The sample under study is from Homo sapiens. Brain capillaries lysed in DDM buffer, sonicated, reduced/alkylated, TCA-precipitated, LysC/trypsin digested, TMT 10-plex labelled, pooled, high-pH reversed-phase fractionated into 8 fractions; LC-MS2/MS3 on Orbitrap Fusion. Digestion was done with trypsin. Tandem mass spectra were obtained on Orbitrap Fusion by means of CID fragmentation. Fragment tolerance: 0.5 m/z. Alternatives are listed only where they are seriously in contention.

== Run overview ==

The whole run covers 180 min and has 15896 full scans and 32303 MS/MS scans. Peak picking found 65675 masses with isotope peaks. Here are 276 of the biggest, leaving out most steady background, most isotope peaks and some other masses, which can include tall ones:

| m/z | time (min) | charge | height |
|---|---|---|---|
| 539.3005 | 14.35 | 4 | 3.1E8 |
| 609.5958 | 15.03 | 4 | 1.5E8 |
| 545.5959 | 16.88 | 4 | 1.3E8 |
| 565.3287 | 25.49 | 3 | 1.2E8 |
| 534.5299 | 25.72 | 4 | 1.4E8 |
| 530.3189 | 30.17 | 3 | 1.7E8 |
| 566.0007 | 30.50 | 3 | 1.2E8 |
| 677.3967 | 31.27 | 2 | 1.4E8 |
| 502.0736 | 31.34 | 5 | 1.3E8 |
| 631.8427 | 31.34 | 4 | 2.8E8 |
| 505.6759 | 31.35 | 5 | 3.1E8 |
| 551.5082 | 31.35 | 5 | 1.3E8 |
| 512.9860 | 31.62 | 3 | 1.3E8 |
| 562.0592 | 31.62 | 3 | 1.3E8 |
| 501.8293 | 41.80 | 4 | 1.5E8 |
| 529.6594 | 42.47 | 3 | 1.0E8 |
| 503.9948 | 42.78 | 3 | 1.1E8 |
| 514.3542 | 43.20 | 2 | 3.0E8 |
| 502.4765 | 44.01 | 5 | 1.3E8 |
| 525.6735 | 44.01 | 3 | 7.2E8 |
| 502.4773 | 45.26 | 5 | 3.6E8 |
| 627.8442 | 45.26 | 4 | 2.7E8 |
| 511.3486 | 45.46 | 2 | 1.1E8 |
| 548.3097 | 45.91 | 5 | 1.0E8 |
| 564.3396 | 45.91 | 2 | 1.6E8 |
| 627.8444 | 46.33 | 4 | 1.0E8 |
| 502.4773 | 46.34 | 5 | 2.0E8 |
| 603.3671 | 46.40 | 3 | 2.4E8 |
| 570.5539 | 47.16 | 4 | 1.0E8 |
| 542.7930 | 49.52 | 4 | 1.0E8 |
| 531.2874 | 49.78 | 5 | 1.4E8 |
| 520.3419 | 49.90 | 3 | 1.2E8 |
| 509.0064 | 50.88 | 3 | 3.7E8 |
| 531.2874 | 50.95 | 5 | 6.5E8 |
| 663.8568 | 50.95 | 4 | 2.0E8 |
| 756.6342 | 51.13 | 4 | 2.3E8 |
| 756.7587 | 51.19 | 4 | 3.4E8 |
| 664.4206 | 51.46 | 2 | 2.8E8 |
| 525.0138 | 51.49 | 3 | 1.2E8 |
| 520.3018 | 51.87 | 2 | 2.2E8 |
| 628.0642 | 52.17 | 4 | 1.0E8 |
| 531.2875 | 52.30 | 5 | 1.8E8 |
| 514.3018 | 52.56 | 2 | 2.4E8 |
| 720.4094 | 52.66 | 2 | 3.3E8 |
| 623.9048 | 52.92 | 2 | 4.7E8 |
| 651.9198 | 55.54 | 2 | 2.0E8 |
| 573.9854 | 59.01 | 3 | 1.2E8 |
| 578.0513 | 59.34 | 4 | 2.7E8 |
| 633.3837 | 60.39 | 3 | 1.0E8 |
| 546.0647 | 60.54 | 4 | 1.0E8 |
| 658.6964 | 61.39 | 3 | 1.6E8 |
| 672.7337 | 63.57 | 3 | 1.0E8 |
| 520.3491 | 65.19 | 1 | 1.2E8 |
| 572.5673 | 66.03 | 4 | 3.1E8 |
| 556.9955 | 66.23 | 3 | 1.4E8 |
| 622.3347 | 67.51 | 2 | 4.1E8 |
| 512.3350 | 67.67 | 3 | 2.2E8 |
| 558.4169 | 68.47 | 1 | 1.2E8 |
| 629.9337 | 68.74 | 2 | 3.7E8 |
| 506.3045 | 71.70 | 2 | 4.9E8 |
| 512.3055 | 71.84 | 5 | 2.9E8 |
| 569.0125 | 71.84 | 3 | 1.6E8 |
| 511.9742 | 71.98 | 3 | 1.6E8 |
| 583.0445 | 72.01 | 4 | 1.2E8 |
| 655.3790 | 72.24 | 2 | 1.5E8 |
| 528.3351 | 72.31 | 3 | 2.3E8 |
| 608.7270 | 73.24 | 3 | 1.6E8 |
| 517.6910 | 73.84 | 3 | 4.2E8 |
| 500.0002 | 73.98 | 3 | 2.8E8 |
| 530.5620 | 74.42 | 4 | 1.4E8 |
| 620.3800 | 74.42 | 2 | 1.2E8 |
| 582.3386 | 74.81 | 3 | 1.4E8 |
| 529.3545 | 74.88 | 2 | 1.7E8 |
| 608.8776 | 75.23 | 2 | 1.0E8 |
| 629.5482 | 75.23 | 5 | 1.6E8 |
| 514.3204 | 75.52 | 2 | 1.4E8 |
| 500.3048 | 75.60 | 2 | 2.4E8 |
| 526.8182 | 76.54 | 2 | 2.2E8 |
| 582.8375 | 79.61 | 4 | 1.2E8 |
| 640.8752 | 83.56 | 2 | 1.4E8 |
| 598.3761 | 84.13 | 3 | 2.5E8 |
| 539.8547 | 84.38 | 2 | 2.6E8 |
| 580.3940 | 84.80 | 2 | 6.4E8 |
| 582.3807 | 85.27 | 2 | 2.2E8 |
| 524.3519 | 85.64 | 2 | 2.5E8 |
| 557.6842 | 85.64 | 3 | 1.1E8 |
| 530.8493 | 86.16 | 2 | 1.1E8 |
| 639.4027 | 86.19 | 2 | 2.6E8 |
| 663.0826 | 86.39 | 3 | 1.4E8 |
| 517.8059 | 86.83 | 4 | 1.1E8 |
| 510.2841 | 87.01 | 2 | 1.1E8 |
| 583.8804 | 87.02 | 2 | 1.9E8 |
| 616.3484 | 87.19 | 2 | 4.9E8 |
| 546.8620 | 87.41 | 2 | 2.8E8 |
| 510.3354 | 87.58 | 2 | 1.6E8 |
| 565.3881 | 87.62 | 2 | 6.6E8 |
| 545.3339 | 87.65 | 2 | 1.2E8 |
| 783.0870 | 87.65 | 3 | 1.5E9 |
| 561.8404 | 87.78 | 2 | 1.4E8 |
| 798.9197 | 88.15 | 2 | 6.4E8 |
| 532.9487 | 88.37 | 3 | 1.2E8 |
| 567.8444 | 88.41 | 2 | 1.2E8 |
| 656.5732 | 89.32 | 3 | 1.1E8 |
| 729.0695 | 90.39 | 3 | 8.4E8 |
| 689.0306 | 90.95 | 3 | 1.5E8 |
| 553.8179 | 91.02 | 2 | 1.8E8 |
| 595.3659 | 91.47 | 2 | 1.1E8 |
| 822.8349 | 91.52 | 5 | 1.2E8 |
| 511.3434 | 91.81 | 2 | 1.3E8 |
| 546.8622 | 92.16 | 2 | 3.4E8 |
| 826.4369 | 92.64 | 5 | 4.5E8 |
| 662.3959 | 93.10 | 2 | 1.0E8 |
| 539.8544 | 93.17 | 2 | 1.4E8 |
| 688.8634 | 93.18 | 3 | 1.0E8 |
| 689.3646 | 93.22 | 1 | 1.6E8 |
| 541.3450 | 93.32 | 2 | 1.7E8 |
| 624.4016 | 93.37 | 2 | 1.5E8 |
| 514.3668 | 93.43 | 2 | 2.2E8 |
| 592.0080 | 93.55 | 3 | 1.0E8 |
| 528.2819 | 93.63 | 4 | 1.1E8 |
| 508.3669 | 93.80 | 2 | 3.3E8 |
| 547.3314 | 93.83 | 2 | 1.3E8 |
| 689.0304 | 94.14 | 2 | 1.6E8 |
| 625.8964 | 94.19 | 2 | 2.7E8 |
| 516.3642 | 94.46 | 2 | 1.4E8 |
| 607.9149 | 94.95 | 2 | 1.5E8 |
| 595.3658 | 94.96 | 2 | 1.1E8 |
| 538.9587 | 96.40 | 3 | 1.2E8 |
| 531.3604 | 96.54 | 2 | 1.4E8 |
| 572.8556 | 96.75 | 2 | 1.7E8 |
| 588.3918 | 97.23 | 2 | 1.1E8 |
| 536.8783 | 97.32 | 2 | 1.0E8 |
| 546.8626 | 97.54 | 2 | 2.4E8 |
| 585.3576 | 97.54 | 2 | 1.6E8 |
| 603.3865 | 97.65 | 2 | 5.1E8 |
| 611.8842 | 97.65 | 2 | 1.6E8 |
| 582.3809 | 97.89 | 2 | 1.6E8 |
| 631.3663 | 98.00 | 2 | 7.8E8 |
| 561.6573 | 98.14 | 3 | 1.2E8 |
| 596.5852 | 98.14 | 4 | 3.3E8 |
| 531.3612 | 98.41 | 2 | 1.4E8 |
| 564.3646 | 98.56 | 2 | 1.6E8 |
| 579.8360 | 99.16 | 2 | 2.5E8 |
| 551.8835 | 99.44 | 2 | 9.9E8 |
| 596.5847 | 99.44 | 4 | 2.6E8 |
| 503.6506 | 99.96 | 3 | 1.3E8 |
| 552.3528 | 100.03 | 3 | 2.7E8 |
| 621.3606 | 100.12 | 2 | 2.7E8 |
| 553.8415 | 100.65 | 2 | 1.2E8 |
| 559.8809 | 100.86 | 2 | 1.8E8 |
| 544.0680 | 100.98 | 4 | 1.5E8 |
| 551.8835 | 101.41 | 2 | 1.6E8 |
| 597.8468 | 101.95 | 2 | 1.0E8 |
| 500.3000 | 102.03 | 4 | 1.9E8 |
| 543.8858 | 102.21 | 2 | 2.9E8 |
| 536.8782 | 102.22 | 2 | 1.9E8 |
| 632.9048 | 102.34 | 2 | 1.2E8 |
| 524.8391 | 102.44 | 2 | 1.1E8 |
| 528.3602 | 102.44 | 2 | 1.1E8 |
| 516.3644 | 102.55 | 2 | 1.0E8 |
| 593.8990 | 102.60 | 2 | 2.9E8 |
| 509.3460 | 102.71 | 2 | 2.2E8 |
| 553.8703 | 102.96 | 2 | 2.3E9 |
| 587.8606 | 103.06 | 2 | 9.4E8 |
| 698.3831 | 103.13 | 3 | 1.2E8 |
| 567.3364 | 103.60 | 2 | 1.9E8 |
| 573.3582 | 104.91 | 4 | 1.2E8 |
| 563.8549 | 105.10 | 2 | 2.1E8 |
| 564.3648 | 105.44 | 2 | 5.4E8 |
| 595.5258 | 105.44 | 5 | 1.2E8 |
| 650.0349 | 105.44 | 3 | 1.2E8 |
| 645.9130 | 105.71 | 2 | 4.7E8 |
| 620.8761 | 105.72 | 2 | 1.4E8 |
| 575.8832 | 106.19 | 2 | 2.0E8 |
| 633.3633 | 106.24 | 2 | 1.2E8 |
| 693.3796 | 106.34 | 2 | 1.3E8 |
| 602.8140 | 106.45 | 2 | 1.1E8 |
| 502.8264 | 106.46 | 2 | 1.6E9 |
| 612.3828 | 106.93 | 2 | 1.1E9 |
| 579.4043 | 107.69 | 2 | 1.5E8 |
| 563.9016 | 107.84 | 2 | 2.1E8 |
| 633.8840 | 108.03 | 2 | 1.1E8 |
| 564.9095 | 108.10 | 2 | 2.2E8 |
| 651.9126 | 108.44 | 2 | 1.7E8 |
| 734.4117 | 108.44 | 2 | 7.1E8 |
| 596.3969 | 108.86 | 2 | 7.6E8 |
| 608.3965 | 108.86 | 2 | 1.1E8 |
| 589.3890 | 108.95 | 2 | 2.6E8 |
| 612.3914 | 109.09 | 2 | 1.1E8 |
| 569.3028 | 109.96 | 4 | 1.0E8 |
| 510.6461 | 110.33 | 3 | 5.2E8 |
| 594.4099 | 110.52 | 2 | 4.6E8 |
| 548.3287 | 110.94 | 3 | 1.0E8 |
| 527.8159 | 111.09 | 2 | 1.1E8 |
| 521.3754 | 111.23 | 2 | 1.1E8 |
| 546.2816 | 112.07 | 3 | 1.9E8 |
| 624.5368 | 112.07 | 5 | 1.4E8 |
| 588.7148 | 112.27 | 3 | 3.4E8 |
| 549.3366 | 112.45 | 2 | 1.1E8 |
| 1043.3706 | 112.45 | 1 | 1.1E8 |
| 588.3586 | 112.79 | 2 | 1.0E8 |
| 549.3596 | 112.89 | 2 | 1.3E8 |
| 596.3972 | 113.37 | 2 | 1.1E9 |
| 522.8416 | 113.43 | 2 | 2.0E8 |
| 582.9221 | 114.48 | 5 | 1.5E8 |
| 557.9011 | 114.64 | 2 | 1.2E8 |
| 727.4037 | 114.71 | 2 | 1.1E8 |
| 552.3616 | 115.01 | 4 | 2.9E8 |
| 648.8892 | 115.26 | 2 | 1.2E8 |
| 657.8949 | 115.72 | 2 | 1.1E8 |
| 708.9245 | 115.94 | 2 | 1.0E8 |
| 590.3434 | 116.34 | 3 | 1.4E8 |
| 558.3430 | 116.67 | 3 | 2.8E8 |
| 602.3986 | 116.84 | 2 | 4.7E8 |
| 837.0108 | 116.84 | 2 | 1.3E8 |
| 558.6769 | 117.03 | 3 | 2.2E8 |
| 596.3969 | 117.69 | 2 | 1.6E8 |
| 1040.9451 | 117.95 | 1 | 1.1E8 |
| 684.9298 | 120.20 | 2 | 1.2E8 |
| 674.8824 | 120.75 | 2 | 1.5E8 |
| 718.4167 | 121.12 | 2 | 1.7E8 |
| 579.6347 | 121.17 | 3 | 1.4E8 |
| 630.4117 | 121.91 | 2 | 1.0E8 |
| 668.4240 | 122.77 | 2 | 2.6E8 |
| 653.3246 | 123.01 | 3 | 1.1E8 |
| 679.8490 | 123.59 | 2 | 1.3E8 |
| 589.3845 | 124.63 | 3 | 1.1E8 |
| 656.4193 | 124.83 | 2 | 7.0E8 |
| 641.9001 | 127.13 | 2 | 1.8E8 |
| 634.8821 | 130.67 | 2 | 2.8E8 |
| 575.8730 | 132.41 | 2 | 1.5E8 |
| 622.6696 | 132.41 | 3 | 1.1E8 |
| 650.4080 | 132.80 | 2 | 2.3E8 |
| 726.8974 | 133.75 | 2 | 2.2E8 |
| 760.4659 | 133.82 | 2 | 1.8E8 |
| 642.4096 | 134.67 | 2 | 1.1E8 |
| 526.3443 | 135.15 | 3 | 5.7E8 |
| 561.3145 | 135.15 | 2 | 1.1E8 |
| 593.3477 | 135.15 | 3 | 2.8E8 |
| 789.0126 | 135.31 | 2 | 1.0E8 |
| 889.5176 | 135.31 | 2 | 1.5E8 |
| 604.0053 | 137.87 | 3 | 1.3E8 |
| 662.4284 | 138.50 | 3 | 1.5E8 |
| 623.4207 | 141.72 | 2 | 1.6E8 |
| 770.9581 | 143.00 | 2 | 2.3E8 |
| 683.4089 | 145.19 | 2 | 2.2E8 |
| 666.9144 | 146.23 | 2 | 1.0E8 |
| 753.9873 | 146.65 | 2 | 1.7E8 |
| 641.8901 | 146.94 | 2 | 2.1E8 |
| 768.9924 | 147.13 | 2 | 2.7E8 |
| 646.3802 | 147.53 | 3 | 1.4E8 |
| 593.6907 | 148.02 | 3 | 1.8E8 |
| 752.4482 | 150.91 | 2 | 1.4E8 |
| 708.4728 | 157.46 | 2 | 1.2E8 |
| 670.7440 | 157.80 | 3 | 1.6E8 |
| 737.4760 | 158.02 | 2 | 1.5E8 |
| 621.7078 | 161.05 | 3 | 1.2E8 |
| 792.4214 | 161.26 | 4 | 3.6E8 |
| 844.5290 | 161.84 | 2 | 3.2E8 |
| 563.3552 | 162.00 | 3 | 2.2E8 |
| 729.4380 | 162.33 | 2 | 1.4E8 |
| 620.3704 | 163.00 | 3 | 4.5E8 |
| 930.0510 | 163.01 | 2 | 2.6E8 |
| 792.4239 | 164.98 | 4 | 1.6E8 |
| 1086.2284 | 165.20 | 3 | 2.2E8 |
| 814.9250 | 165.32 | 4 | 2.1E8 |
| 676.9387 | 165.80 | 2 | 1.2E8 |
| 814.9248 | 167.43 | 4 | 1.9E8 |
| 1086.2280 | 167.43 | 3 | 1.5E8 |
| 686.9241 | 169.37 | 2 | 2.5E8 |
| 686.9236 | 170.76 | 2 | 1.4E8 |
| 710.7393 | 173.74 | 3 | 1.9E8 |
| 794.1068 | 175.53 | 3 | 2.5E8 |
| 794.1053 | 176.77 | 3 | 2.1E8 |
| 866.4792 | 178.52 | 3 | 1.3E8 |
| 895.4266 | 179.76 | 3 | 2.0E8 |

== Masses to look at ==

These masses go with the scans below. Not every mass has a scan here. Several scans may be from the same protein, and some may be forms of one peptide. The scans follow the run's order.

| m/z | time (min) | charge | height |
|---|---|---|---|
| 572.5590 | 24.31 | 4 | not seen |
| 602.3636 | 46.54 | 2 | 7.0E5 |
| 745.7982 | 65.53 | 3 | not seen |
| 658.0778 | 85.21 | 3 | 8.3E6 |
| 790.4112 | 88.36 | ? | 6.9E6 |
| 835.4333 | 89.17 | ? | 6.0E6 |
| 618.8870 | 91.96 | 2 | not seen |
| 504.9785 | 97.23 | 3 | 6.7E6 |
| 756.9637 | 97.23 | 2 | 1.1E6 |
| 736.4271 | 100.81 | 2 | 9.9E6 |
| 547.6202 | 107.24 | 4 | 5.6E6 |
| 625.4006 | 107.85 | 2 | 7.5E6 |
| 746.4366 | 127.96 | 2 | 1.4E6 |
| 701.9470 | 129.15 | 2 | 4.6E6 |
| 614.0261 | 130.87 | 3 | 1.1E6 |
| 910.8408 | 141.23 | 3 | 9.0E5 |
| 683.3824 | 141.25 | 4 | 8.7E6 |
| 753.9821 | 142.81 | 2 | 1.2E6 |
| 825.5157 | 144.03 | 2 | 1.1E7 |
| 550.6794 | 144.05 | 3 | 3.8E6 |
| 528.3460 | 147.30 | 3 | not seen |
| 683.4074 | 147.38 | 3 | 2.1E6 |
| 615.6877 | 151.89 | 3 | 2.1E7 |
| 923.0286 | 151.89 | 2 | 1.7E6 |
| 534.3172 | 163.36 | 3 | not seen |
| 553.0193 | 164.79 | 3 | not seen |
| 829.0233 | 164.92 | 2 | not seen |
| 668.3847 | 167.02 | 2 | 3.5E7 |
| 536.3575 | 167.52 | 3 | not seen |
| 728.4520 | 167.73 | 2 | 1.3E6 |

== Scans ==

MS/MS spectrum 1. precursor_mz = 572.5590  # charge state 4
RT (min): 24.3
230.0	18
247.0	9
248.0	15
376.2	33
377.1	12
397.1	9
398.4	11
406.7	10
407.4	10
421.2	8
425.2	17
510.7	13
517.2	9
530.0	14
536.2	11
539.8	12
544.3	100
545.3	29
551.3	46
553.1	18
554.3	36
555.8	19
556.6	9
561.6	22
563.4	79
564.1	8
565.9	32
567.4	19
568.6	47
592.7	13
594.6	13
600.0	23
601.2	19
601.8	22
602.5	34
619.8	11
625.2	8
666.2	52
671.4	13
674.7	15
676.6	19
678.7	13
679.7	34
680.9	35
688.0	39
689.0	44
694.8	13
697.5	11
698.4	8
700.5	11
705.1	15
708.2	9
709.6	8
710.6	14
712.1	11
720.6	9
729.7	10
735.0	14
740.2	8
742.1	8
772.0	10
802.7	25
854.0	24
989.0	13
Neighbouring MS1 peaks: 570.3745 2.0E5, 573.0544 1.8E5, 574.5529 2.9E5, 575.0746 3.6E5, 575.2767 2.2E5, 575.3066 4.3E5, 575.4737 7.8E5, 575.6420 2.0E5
Annotated peaks: none
Leading candidate: no peptide assigned

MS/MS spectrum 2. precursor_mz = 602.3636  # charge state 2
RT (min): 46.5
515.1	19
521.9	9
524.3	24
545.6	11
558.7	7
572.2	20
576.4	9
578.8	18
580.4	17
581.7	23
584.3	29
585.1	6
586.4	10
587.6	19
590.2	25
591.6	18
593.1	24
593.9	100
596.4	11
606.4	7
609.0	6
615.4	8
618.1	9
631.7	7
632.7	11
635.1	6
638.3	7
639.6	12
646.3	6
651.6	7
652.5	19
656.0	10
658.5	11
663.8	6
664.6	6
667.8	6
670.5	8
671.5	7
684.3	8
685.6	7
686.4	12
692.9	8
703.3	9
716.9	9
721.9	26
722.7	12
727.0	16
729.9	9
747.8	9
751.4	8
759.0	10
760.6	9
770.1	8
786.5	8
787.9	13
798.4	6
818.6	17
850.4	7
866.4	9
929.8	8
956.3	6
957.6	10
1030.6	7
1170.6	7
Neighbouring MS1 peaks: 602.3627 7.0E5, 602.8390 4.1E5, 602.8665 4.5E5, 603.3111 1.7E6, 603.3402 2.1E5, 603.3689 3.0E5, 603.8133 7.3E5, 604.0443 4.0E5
Annotated peaks: 818.6 [y7] | 703.3 [b4] | 615.4 [y5-17] | 685.6 [b4-18]
Leading candidate: (tmt)-RVSMQVVR
Reliability: 0.30
Source protein: p53-induced death domain-containing protein 1 (PIDD1, Q9HB75), if the peptide is right

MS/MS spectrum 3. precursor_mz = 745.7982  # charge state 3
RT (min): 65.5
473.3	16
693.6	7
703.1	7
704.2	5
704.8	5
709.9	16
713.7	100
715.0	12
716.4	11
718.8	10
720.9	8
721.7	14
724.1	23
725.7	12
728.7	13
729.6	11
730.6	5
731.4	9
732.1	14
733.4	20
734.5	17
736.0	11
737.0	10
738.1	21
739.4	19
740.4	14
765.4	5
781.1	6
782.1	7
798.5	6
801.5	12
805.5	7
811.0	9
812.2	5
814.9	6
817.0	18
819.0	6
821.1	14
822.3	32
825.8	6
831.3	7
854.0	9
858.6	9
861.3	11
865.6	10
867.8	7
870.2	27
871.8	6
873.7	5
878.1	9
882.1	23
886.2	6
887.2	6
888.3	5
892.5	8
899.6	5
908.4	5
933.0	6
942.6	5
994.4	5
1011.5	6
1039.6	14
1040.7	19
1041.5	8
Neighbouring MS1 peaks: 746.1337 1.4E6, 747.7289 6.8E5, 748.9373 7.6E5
Annotated peaks: 473.3 [y2 +PK(tmt)] | 1011.5 [y8] | 1040.7 [b5] | 882.1 [b13^2]
Leading candidate: (tmt)-K(tmt)RPSLPSSPSPGLPK(tmt)
Reliability: 0.90
Source protein: Transforming growth factor beta-1-induced transcript 1 protein (TGFB1I1, O43294)

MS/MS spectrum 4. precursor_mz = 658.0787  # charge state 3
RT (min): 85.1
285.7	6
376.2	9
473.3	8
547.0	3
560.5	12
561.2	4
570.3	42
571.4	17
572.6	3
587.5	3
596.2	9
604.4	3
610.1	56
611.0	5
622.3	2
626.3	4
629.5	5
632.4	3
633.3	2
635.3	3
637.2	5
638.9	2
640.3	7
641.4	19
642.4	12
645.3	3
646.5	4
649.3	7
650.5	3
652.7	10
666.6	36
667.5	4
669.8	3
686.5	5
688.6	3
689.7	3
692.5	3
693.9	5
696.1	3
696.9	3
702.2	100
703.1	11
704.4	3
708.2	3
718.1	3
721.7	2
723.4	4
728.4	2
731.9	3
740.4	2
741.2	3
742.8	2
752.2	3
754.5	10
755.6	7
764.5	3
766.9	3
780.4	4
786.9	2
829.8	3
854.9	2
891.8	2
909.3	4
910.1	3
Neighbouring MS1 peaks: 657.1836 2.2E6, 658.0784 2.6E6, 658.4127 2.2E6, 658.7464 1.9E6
Annotated peaks: 376.2 [y1 +K(tmt)] | 473.3 [y2 +P] | 570.3 [y3 +P] | 641.4 [y4 +A] | 754.5 [y5 +I] | 587.5 [b1 +(tmt)-K(tmt)] | 560.5 [b6^2] | 610.1 [b7^2 +V] | 666.6 [b8^2 +I] | 702.2 [b9^2 +A]
Leading candidate: (tmt)-K(tmt)PFSSNVIAPPK(tmt)
Reliability: 0.99
Source protein: Cytoplasmic polyadenylation element-binding protein 3 (CPEB3, Q8NE35)

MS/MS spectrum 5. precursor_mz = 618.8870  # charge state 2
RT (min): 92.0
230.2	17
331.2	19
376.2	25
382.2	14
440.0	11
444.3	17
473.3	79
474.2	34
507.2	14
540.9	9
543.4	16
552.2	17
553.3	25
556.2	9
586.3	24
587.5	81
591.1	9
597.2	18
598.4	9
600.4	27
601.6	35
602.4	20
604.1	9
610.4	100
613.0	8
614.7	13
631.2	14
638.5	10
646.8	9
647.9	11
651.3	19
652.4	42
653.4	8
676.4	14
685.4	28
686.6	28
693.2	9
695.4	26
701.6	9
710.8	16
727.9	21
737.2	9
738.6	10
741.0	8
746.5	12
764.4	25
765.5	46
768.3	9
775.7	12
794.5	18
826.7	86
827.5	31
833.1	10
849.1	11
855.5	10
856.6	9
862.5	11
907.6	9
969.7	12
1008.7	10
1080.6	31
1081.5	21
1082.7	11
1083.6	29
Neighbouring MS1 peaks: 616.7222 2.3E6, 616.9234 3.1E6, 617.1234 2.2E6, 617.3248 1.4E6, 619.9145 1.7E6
Annotated peaks: 376.2 [y1 +K(tmt)] | 473.3 [y2 +P] | 586.3 [y3 +I] | 685.4 [y4 +V] | 855.5 [y6 +GL] | 553.3 [y8^2 +HL] | 382.2 [b3 +MHL] | 552.2 [b5 +GL] | 651.3 [b6 +V] | 764.4 [b7 +I] | 746.5 [b7-18] | 474.2 [y2 13C]
Leading candidate: MHLGLVIPK(tmt)
Reliability: 0.99
Source protein: Aspartyl/asparaginyl beta-hydroxylase (ASPH, Q12797)

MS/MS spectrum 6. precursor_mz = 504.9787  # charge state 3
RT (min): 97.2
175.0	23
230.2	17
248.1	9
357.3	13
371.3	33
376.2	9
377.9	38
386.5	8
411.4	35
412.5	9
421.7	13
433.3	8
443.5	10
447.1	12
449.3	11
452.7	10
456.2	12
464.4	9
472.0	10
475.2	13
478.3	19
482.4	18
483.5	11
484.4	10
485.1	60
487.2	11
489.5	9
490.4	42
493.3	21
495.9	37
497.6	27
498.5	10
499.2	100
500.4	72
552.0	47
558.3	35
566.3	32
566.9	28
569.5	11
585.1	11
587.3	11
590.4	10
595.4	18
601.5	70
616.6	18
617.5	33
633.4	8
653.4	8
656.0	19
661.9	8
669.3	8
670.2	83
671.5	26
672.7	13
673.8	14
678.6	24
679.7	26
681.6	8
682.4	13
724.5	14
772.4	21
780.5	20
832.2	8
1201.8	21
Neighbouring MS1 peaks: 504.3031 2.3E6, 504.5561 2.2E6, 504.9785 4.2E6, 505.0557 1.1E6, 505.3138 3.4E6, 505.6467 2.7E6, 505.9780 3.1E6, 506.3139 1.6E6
Annotated peaks: 175.0 [y1 +R] | 411.4 [y3 +VH] | 558.3 [y4 +F] | 671.5 [y5 +L] | 772.4 [y6 +T] | 371.3 [b4^2] | 421.7 [b5^2 +T] | 478.3 [b6^2 +L] | 552.0 [b7^2 +F] | 1201.8 [b8 +V] | 601.5 [b8^2] | 670.2 [b9^2 +H] | 377.9 [y6-18^2] | 482.4 [b2-17] | 595.4 [b3-17] | 724.5 [b4-17] | 499.2 [precursor-18^3] | 412.5 [y3 13C]
Leading candidate: (tmt)-RLLETLFVHR
Reliability: 0.99
Source protein: Very-long-chain enoyl-CoA reductase (TECR, Q9NZ01)

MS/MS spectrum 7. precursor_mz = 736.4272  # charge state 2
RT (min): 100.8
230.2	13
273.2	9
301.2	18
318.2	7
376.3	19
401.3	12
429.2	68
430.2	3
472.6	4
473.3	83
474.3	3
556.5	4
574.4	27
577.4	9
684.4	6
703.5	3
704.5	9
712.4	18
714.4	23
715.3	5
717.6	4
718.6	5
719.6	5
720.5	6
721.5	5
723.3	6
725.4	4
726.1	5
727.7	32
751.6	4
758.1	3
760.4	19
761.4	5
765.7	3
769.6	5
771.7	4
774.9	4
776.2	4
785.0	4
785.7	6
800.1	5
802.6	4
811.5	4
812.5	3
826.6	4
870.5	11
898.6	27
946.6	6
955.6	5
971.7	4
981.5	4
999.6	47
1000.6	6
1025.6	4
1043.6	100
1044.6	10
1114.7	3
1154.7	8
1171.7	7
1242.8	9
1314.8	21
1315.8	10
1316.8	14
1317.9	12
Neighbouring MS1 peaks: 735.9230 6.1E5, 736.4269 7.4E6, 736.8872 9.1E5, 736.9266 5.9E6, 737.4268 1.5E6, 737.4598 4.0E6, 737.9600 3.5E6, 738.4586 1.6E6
Annotated peaks: 376.3 [y1 +K(tmt)] | 473.3 [y2 +P] | 574.4 [y3 +T] | 760.4 [y4 +W] | 946.6 [y5 +W] | 1043.6 [y6 +P] | 1171.7 [y7 +Q] | 301.2 [b1 +(tmt)-A] | 429.2 [b2 +Q] | 712.4 [b4 +PW] | 898.6 [b5 +W] | 999.6 [b6 +T] | 1025.6 [y6-18] | 1154.7 [y7-17] | 577.4 [y7-18^2] | 981.5 [b6-18] | 273.2 [a1] | 401.3 [a2] | 684.4 [a4] | 870.5 [a5] | 727.7 [precursor-18^2] | 430.2 [b2 13C] | 474.3 [y2 13C] | 761.4 [y4 13C] | 1000.6 [b6 13C] | 1044.6 [y6 13C]
Leading candidate: (tmt)-AQPWWTPK(tmt)
Reliability: 0.99
Source protein: Aspartyl/asparaginyl beta-hydroxylase (ASPH, Q12797)

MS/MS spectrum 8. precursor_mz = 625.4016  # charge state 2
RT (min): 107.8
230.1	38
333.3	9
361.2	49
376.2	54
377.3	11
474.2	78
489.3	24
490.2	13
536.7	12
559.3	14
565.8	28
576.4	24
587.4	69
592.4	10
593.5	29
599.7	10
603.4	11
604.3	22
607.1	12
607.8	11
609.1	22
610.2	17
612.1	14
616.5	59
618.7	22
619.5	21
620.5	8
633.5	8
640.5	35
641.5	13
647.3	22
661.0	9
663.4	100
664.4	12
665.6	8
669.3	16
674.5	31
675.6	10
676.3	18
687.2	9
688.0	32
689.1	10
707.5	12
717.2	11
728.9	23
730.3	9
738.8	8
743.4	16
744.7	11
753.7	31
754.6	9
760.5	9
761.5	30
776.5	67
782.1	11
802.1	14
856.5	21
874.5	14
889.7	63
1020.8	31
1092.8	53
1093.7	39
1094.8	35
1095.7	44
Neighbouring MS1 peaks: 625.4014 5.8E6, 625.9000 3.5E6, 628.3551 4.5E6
Annotated peaks: 376.2 [y1 +K(tmt)] | 489.3 [y2 +I] | 576.4 [y3 +S] | 663.4 [y4 +S] | 776.5 [y5 +I] | 889.7 [y6 +L] | 361.2 [b1 +(tmt)-M] | 474.2 [b2 +L] | 587.4 [b3 +I] | 674.5 [b4 +S] | 761.5 [b5 +S] | 874.5 [b6 +I] | 743.4 [b5-18] | 856.5 [b6-18] | 333.3 [a1] | 616.5 [precursor-18^2] | 377.3 [y1 13C] | 664.4 [y4 13C] | 675.6 [b4 13C]
Leading candidate: (tmt)-MLISSIK(tmt)
Reliability: 0.99
Source protein: Inositol monophosphatase 1 (IMPA1, P29218)

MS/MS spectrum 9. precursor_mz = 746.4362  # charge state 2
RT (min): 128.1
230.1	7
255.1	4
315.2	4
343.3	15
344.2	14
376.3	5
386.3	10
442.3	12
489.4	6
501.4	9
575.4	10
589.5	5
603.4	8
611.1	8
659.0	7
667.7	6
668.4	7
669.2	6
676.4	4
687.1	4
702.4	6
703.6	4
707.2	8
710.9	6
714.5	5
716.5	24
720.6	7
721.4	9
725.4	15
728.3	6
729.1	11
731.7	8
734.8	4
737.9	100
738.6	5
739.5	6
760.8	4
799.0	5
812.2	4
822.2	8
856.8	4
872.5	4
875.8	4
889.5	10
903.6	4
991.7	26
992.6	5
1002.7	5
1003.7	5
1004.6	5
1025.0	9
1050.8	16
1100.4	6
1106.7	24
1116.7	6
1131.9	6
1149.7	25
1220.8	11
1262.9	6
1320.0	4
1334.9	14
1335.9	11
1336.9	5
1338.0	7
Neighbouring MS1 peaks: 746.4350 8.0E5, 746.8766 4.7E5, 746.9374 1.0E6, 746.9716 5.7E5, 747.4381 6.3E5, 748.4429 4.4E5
Annotated peaks: 343.3 [y3 +APR] | 603.4 [y5 +LF] | 991.7 [y8 +FLQ] | 1106.7 [y9 +D] | 386.3 [b1 +(tmt)-R] | 501.4 [b2 +D] | 889.5 [b5 +FLQ] | 1002.7 [b6 +L] | 1149.7 [b7 +F] | 575.4 [b7^2] | 1220.8 [b8 +A] | 714.5 [y6-17] | 872.5 [b5-17] | 1131.9 [b7-18] | 737.9 [precursor-18^2] | 992.6 [y8 13C]
Leading candidate: (tmt)-RDFLQLFAPR
Reliability: 0.99
Source protein: Transforming growth factor beta-1-induced transcript 1 protein (TGFB1I1, O43294)

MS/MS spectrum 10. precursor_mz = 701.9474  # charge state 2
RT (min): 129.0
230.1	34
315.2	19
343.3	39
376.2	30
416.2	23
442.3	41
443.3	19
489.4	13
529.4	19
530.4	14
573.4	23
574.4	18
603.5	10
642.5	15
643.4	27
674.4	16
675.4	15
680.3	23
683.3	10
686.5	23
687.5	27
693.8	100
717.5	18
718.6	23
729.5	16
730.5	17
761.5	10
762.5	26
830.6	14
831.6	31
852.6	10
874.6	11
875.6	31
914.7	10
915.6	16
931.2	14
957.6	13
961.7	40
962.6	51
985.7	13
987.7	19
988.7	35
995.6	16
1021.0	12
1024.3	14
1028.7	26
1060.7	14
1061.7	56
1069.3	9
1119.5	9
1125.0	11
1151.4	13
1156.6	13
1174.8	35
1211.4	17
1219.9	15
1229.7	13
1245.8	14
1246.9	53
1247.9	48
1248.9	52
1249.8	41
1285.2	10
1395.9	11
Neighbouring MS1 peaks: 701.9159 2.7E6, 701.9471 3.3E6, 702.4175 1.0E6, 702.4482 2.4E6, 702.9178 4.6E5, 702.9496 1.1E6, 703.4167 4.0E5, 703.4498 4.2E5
Annotated peaks: 376.2 [y1 +K(tmt)] | 489.4 [y2 +L] | 603.5 [y3 +N] | 717.5 [y4 +N] | 830.6 [y5 +L] | 961.7 [y6 +M] | 1060.7 [y7 +V] | 343.3 [b1 +(tmt)-L] | 442.3 [b2 +V] | 573.4 [b3 +M] | 686.5 [b4 +L] | 693.8 [precursor-17^2]
Leading candidate: (tmt)-LVMLNNLK(tmt)
Reliability: 0.99
Source protein: Volume-regulated anion channel subunit LRRC8C (LRRC8C, Q8TDW0)

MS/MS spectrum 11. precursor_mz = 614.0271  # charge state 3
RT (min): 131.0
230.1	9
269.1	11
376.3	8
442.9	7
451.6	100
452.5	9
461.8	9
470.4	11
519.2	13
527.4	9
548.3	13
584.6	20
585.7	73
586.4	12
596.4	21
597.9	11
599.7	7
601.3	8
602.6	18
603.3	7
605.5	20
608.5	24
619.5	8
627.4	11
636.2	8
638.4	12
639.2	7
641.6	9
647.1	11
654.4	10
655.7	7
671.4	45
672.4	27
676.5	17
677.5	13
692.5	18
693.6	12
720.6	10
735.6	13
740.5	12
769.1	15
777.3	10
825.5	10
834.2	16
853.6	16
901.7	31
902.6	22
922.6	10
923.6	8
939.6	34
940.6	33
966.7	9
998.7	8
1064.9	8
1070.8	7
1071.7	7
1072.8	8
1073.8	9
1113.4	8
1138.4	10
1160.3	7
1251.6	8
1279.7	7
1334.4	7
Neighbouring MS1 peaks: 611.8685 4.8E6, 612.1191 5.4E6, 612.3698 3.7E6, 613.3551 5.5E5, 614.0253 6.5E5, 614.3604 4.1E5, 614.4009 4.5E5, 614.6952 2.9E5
Annotated peaks: 548.3 [y4] | 619.5 [y5 +A] | 676.5 [y6 +G] | 901.7 [y8 +PQ] | 451.6 [y8^2] | 1072.8 [y10 +GN] | 585.7 [y11^2 +P] | 584.6 [b3 +(tmt)-QLL] | 671.4 [b4 +S] | 825.5 [b6 +PG] | 939.6 [b7 +N] | 470.4 [b7^2] | 519.2 [b8^2 +P] | 647.1 [b11^2 +QGA] | 720.6 [b12^2 +F] | 777.3 [b13^2 +L] | 998.7 [y9-17] | 654.4 [b4-17] | 740.5 [a5] | 902.6 [y8 13C]
Leading candidate: (tmt)-QLLSPGNPQGAFLIR
Reliability: 0.99
Source protein: Tyrosine-protein kinase Fgr (FGR, P09769)

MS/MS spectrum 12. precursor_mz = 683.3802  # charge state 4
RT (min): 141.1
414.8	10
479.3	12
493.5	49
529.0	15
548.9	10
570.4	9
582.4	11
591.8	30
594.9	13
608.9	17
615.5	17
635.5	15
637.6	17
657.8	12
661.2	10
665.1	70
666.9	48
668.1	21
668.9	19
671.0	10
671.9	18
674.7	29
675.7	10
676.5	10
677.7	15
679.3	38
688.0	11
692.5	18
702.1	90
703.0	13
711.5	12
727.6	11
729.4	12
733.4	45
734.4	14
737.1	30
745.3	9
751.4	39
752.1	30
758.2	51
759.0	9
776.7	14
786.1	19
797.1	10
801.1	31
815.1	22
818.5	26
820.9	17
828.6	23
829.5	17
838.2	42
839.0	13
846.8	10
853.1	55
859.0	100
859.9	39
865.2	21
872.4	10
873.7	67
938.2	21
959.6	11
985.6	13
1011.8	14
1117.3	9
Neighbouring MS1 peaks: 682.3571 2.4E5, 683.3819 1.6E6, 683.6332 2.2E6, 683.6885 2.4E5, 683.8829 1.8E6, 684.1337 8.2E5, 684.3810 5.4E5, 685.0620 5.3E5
Annotated peaks: 733.4 [y6] | 615.5 [y10^2] | 665.1 [y11^2 +V] | 729.4 [y12^2 +E] | 758.2 [y13^2 +G] | 838.2 [y14^2 +C(cam)] | 873.7 [y15^2 +A] | 938.2 [y16^2 +E] | 1011.8 [y17^2 +F] | 985.6 [b6] | 493.5 [b6^2] | 529.0 [b7^2 +A] | 608.9 [b8^2 +C(cam)] | 637.6 [b9^2 +G] | 702.1 [b10^2 +E] | 751.4 [b11^2 +V] | 801.1 [b12^2 +V] | 666.9 [b15^3 +QIR] | 853.1 [b20^3] | 872.4 [y7-17] | 692.5 [b4-17] | 679.3 [precursor-18^4] | 734.4 [y6 13C]
Leading candidate: (tmt)-LRPLFEAC(cam)GEVVQIRPIFSNR
Reliability: 0.99
Source protein: Spliceosome associated factor 3, U4/U6 recycling protein (SART3, Q15020)

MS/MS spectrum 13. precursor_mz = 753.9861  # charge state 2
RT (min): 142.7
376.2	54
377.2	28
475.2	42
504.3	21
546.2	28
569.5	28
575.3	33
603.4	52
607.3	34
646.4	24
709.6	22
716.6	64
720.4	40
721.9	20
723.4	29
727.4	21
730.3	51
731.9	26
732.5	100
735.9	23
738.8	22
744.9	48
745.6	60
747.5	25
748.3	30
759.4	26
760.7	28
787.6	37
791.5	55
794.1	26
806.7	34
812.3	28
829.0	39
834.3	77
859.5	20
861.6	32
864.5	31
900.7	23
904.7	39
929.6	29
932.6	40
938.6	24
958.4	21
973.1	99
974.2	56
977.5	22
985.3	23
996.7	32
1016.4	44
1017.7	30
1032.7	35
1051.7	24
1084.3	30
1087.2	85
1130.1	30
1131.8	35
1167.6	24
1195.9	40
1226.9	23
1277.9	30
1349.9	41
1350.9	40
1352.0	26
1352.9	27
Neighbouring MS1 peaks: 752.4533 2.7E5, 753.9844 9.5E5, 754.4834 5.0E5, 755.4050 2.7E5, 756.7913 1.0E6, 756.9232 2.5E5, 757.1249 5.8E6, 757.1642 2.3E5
Annotated peaks: 376.2 [y1 +K(tmt)] | 475.2 [y2 +V] | 546.2 [y3 +A] | 603.4 [y4 +G] | 716.6 [y5 +L] | 787.6 [y6 +A] | 900.7 [y7 +L] | 607.3 [b3 +(tmt)-TLY] | 720.4 [b4 +L] | 791.5 [b5 +A] | 904.7 [b6 +L] | 1032.7 [b8 +GA] | 1131.8 [b9 +V] | 744.9 [precursor-18^2]
Leading candidate: (tmt)-TLYLALGAVK(tmt)
Reliability: 0.99
Source protein: Integrin alpha-9 (ITGA9, Q13797)

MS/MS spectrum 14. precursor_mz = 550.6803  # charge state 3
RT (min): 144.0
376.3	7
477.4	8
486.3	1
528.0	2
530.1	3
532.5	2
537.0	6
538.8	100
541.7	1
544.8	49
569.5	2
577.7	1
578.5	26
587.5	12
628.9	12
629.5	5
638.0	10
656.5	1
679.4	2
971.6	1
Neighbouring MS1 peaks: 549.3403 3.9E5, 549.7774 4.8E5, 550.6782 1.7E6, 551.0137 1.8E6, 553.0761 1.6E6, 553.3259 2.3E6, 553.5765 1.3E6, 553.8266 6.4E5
Annotated peaks: 477.4 [y2 +TK(tmt)] | 578.5 [y3 +T] | 679.4 [y4 +T] | 569.5 [b3 +(tmt)-IIL] | 656.5 [b4 +S] | 971.6 [b7 +PFA] | 537.0 [b8^2 +T] | 587.5 [b9^2 +T] | 638.0 [b10^2 +T] | 628.9 [b10-18^2] | 544.8 [precursor-18^3]
Leading candidate: (tmt)-IILSPFATTTK(tmt)
Reliability: 0.99
Source protein: SH3 domain-binding protein 4 (SH3BP4, Q9P0V3)

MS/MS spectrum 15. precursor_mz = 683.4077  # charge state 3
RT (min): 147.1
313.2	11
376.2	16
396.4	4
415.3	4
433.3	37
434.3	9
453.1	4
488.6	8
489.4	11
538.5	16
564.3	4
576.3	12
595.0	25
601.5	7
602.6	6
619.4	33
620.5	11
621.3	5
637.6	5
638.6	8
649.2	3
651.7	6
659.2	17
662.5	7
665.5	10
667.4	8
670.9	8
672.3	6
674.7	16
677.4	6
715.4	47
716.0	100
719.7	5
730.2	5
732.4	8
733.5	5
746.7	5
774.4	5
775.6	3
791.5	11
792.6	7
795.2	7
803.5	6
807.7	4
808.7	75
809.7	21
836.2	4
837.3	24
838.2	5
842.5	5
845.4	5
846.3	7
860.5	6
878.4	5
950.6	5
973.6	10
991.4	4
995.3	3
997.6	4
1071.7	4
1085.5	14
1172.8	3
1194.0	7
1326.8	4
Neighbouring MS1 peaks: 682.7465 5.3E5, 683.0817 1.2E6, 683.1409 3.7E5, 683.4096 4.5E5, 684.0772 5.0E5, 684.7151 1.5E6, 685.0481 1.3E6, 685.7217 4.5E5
Annotated peaks: 376.2 [y1 +K(tmt)] | 433.3 [y2 +G] | 619.4 [y3 +W] | 732.4 [y4 +L] | 860.5 [y5 +Q] | 973.6 [y6 +L] | 538.5 [b9^2] | 595.0 [b10^2 +L] | 659.2 [b11^2 +Q] | 715.4 [b12^2 +L] | 808.7 [b13^2 +W] | 415.3 [y2-18] | 842.5 [y5-18] | 434.3 [y2 13C] | 620.5 [y3 13C]
Leading candidate: (tmt)-QAPNPAPVALQLWGK(tmt)
Reliability: 0.99
Source protein: SH3 domain-binding protein 4 (SH3BP4, Q9P0V3)

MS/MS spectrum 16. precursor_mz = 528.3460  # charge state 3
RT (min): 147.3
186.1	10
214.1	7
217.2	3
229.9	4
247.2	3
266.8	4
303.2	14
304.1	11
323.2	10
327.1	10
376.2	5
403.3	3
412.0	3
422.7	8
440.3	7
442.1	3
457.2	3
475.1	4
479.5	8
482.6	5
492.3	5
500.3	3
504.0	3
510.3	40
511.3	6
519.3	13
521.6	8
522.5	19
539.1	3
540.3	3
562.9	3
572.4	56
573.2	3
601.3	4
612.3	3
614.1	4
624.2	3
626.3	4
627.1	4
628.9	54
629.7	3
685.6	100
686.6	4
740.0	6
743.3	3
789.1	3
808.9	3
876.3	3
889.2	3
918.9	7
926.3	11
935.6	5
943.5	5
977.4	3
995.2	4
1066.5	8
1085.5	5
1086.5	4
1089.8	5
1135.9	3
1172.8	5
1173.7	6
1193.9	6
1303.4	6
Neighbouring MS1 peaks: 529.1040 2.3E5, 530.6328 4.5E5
Annotated peaks: 376.2 [y1 +K(tmt)] | 266.8 [y2^2 +R] | 323.2 [y3^2 +I] | 422.7 [y5^2 +QA] | 479.5 [y6^2 +L] | 572.4 [y8^2 +SV] | 628.9 [y9^2 +I] | 685.6 [y10^2 +L] | 214.1 [b2 +NV] | 327.1 [b3 +L] | 440.3 [b4 +I] | 626.3 [b6 +SV] | 510.3 [b5-17] | 186.1 [a2] | 522.5 [precursor-18^3] | 511.3 [b5-17 13C]
Leading candidate: NVLISVLQAIRK(tmt)
Reliability: 0.98
Source protein: Cytoplasmic FMR1-interacting protein 2 (CYFIP2, Q96F07)

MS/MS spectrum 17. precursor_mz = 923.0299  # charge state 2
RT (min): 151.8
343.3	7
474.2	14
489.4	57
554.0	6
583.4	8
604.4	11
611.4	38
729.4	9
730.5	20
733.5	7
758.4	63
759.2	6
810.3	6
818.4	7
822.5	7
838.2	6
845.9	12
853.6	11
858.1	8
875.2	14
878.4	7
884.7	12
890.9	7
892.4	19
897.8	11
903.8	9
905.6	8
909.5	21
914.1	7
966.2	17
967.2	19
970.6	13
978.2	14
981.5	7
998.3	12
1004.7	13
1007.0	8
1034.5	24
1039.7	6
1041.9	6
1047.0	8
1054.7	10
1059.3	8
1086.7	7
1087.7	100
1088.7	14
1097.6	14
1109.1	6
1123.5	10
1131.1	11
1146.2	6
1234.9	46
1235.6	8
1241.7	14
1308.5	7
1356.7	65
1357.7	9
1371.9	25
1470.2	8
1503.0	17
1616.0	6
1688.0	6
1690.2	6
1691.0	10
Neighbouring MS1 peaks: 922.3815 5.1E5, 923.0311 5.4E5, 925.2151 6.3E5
Annotated peaks: 489.4 [y2 +LK(tmt)] | 604.4 [y3 +D] | 1087.7 [y7] | 1234.9 [y8 +F] | 1371.9 [y9 +H] | 1503.0 [y10 +M] | 343.3 [b1 +(tmt)-I] | 474.2 [b2 +M] | 611.4 [b3 +H] | 758.4 [b4 +F] | 1241.7 [b8] | 1356.7 [b9 +D] | 583.4 [a3] | 730.5 [a4] | 914.1 [precursor-18^2] | 1088.7 [y7 13C] | 1357.7 [b9 13C]
Leading candidate: (tmt)-IMHFPTWVDLK(tmt)
Reliability: 0.99
Source protein: ATP-dependent RNA helicase DDX1 (DDX1, Q92499)

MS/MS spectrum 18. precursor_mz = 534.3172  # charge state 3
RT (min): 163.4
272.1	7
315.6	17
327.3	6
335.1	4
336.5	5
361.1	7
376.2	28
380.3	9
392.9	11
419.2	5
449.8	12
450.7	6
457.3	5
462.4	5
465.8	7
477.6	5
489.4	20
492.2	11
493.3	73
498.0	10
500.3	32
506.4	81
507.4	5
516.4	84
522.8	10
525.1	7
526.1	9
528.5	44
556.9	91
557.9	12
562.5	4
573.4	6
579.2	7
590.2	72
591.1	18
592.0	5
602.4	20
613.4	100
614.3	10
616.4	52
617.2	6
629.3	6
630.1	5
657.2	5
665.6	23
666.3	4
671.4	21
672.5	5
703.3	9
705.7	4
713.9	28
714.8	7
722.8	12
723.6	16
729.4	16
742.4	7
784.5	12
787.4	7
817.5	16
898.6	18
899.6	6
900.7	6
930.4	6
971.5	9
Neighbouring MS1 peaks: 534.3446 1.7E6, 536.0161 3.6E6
Annotated peaks: 272.1 [y2 +PR] | 419.2 [y3 +F] | 590.2 [y5 +GN] | 703.3 [y6 +I] | 817.5 [y7 +N] | 930.4 [y8 +L] | 465.8 [y8^2] | 522.8 [y9^2 +I] | 671.4 [b4] | 784.5 [b5 +L] | 392.9 [b5^2] | 898.6 [b6 +N] | 449.8 [b6^2] | 506.4 [b7^2 +I] | 665.6 [b10^2 +GNF] | 713.9 [b11^2 +P] | 573.4 [y5-17] | 556.9 [y10-18^2] | 528.5 [precursor-18^3] | 591.1 [y5 13C] | 672.5 [b4 13C] | 899.6 [b6 13C]
Leading candidate: (tmt)-LQSILNIGNFPR
Reliability: 0.99
Source protein: Granule associated Rac and RHOG effector protein 1 (GARRE1, O15063)

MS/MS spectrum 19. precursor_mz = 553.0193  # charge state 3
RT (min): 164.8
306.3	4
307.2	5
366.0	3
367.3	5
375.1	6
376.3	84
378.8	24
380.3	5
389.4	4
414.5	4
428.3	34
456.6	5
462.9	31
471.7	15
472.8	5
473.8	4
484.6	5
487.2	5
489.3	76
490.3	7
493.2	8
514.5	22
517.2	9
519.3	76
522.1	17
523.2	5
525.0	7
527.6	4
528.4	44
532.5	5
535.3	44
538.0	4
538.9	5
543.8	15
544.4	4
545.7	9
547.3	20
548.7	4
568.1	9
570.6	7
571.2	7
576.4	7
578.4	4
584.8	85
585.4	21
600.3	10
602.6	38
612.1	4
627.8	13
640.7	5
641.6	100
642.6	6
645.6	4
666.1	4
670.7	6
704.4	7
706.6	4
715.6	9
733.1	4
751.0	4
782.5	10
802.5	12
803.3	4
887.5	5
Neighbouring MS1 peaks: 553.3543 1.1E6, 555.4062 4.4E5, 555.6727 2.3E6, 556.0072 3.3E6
Annotated peaks: 376.3 [y1 +K(tmt)] | 489.3 [y2 +L] | 602.6 [y3 +L] | 715.6 [y4 +I] | 802.5 [y5 +S] | 525.0 [y7^2 +FV] | 378.8 [b4^2] | 428.3 [b5^2 +V] | 471.7 [b6^2 +S] | 528.4 [b7^2 +I] | 584.8 [b8^2 +L] | 641.6 [b9^2 +L] | 462.9 [b6-18^2] | 519.3 [b7-18^2] | 547.3 [precursor-18^3] | 490.3 [y2 13C]
Leading candidate: (tmt)-LEHFVSILLK(tmt)
Reliability: 0.99
Source protein: Volume-regulated anion channel subunit LRRC8A (LRRC8A, Q8IWT6)

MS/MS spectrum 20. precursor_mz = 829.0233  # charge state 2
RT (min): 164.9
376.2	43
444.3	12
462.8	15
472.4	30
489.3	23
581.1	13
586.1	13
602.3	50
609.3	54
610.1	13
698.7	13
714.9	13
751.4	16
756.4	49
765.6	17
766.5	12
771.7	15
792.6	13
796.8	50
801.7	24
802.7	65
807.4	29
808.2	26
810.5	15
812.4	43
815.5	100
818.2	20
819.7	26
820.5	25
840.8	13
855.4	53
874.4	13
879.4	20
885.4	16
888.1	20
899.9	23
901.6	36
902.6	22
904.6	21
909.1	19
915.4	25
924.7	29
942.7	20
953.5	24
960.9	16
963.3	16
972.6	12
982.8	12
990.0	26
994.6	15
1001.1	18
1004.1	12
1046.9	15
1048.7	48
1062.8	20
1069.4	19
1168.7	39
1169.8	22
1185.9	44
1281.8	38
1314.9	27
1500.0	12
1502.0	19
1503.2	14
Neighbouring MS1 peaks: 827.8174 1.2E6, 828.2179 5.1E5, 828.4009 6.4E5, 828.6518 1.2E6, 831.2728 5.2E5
Same neutral mass as scan 19, at another charge and at about the same time. Shared peaks include that scan's y1, y2, y3 and y5.
Annotated peaks: 376.2 [y1 +K(tmt)] | 489.3 [y2 +L] | 602.3 [y3 +L] | 802.7 [y5 +SI] | 901.6 [y6 +V] | 1048.7 [y7 +F] | 1185.9 [y8 +H] | 1314.9 [y9 +E] | 472.4 [b2 +(tmt)-LE] | 609.3 [b3 +H] | 756.4 [b4 +F] | 855.4 [b5 +V] | 1168.7 [b8 +SIL] | 1281.8 [b9 +L] | 924.7 [b6-18] | 444.3 [a2] | 610.1 [b3 13C] | 902.6 [y6 13C] | 1169.8 [b8 13C]
Leading candidate: (tmt)-LEHFVSILLK(tmt)
Reliability: 0.99
Source protein: Volume-regulated anion channel subunit LRRC8A (LRRC8A, Q8IWT6)

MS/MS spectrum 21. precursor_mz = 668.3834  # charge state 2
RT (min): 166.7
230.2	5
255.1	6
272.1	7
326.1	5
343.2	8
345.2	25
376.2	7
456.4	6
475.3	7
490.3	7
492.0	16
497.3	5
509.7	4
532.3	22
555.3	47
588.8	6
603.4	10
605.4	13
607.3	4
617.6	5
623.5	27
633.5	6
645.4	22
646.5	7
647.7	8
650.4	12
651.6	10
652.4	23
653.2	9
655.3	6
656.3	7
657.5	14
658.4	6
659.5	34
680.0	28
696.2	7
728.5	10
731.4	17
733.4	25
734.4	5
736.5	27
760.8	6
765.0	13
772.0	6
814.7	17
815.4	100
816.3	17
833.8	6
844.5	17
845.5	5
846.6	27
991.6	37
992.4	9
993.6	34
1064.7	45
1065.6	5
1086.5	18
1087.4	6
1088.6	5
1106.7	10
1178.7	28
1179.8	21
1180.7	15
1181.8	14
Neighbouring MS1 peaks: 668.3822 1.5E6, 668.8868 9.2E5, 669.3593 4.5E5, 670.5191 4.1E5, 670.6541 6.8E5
Compared with scan 9, this peptide measures about 156.11 Da lighter. The peaks in common include that scan's y3, y5 and y8. Moved by the same mass: scan 9's b2 to 345.2 (b1 here), b5 to 733.4 (b4 here), b6 to 846.6 (b5 here), b7 to 993.6 (b6 here), b8 to 1064.7 (b7 here).
Annotated peaks: 272.1 [y2 +PR] | 343.2 [y3 +A] | 490.3 [y4 +F] | 603.4 [y5 +L] | 731.4 [y6 +Q] | 844.5 [y7 +L] | 991.6 [y8 +F] | 345.2 [b1 +(tmt)-D] | 605.4 [b3 +FL] | 733.4 [b4 +Q] | 846.6 [b5 +L] | 993.6 [b6 +F] | 1064.7 [b7 +A] | 255.1 [y2-17] | 326.1 [y3-17] | 659.5 [precursor-18^2] | 734.4 [b4 13C] | 845.5 [y7 13C] | 992.4 [y8 13C] | 1065.6 [b7 13C]
Leading candidate: (tmt)-DFLQLFAPR
Reliability: 0.99
Source protein: Transforming growth factor beta-1-induced transcript 1 protein (TGFB1I1, O43294)

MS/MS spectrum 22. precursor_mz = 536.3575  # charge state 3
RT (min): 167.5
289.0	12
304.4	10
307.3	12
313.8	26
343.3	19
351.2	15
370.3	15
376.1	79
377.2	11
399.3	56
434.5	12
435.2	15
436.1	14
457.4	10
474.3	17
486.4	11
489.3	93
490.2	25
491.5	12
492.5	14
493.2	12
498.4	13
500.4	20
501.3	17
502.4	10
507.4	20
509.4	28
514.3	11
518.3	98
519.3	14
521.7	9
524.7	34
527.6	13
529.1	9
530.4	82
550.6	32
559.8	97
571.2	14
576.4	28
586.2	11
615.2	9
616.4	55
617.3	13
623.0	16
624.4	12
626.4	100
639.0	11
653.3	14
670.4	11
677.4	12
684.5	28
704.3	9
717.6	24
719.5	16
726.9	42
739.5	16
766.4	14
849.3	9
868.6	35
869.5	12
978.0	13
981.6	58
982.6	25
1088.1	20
Annotated peaks: 376.1 [y1 +K(tmt)] | 489.3 [y2 +L] | 626.4 [y3 +H] | 739.5 [y4 +L] | 343.3 [b1 +(tmt)-L] | 571.2 [b3 +PM] | 684.5 [b4 +I] | 399.3 [b5^2 +L] | 868.6 [b6 +A] | 981.6 [b7 +L] | 491.5 [b7^2] | 559.8 [b8^2 +H] | 616.4 [b9^2 +L] | 530.4 [precursor-18^3] | 377.2 [y1 13C] | 490.2 [y2 13C] | 869.5 [b6 13C] | 982.6 [b7 13C]
Leading candidate: (tmt)-LPMILALHLK(tmt)
Reliability: 0.90
Source protein: Ubiquitin carboxyl-terminal hydrolase 12 (USP12, O75317) (or a close relative)

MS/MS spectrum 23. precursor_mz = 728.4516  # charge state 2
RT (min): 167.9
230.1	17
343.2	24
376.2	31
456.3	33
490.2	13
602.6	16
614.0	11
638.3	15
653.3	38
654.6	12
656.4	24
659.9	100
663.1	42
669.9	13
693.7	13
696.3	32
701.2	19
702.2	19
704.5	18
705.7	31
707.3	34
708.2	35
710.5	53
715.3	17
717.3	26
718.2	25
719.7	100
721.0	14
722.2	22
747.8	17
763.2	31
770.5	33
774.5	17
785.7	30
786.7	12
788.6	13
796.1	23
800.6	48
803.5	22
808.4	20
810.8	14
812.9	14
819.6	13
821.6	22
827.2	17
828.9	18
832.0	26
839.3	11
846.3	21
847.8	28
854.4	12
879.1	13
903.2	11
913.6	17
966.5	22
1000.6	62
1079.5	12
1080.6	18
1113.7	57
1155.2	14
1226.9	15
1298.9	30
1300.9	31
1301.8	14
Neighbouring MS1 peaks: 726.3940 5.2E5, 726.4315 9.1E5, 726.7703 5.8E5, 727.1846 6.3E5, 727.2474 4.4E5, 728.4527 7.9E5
Annotated peaks: 376.2 [y1 +K(tmt)] | 490.2 [y2 +N] | 653.3 [y3 +Y] | 800.6 [y4 +F] | 913.6 [y5 +L] | 1000.6 [y6 +S] | 1113.7 [y7 +L] | 343.2 [b1 +(tmt)-L] | 456.3 [b2 +L] | 656.4 [b4 +SL] | 803.5 [b5 +F] | 966.5 [b6 +Y] | 1080.6 [b7 +N] | 719.7 [precursor-18^2]
Leading candidate: (tmt)-LLSLFYNK(tmt)
Reliability: 0.98
Source protein: Transmembrane protein 135 (TMEM135, Q86UB9)

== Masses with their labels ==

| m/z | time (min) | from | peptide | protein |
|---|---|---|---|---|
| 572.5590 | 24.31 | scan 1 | unlabelled | - |
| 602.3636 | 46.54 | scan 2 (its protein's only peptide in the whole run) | (tmt)-RVSMQVVR (only a guess) | PIDD1, if the peptide is right (rests on one peptide) |
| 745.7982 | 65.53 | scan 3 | (tmt)-K(tmt)RPSLPSSPSPGLPK(tmt) | TGFB1I1 |
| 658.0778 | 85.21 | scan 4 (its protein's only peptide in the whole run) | (tmt)-K(tmt)PFSSNVIAPPK(tmt) | CPEB3 (rests on one peptide) |
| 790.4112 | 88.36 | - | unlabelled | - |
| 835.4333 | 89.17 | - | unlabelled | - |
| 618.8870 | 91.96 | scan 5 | MHLGLVIPK(tmt) | ASPH |
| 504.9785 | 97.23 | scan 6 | (tmt)-RLLETLFVHR | TECR |
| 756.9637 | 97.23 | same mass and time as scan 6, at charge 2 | (tmt)-RLLETLFVHR | TECR |
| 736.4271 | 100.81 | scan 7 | (tmt)-AQPWWTPK(tmt) | ASPH |
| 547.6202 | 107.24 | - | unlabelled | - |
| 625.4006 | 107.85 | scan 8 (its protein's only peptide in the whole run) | (tmt)-MLISSIK(tmt) | IMPA1 (rests on one peptide) |
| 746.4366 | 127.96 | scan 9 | (tmt)-RDFLQLFAPR | TGFB1I1 |
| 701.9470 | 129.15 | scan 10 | (tmt)-LVMLNNLK(tmt) | LRRC8C |
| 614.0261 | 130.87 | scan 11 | (tmt)-QLLSPGNPQGAFLIR | FGR |
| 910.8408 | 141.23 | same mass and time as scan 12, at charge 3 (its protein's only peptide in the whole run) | (tmt)-LRPLFEAC(cam)GEVVQIRPIFSNR | SART3 (rests on one peptide) |
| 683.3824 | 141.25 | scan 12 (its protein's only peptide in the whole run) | (tmt)-LRPLFEAC(cam)GEVVQIRPIFSNR | SART3 (rests on one peptide) |
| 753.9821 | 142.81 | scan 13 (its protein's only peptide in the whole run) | (tmt)-TLYLALGAVK(tmt) | ITGA9 (rests on one peptide) |
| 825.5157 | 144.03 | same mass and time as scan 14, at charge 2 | (tmt)-IILSPFATTTK(tmt) | SH3BP4 |
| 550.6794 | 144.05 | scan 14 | (tmt)-IILSPFATTTK(tmt) | SH3BP4 |
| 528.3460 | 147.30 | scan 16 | NVLISVLQAIRK(tmt) | CYFIP2 |
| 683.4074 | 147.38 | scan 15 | (tmt)-QAPNPAPVALQLWGK(tmt) | SH3BP4 |
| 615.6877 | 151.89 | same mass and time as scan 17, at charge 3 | (tmt)-IMHFPTWVDLK(tmt) | DDX1 |
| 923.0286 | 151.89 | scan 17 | (tmt)-IMHFPTWVDLK(tmt) | DDX1 |
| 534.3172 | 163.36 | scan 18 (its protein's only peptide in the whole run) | (tmt)-LQSILNIGNFPR | GARRE1 (rests on one peptide) |
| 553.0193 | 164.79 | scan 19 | (tmt)-LEHFVSILLK(tmt) | LRRC8A |
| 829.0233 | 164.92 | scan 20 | (tmt)-LEHFVSILLK(tmt) | LRRC8A |
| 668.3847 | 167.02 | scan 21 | (tmt)-DFLQLFAPR | TGFB1I1 |
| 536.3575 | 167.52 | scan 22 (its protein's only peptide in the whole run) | (tmt)-LPMILALHLK(tmt) | USP12 (or a close relative) (rests on one peptide) |
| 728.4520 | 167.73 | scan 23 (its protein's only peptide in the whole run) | (tmt)-LLSLFYNK(tmt) | TMEM135 (rests on one peptide) |

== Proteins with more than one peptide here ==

- Scans 3, 9 and 21: 3 peptides of Transforming growth factor beta-1-induced transcript 1 protein (TGFB1I1, O43294). These scans cover residues 134-148 and 336-345 of its 461 residues.
- Scans 5 and 7: 2 peptides of Aspartyl/asparaginyl beta-hydroxylase (ASPH, Q12797). These scans cover residues 572-579 and 689-697 of its 758 residues.
- Scans 14 and 15: 2 peptides of SH3 domain-binding protein 4 (SH3BP4, Q9P0V3). These scans cover residues 512-526 and 634-644 of its 963 residues.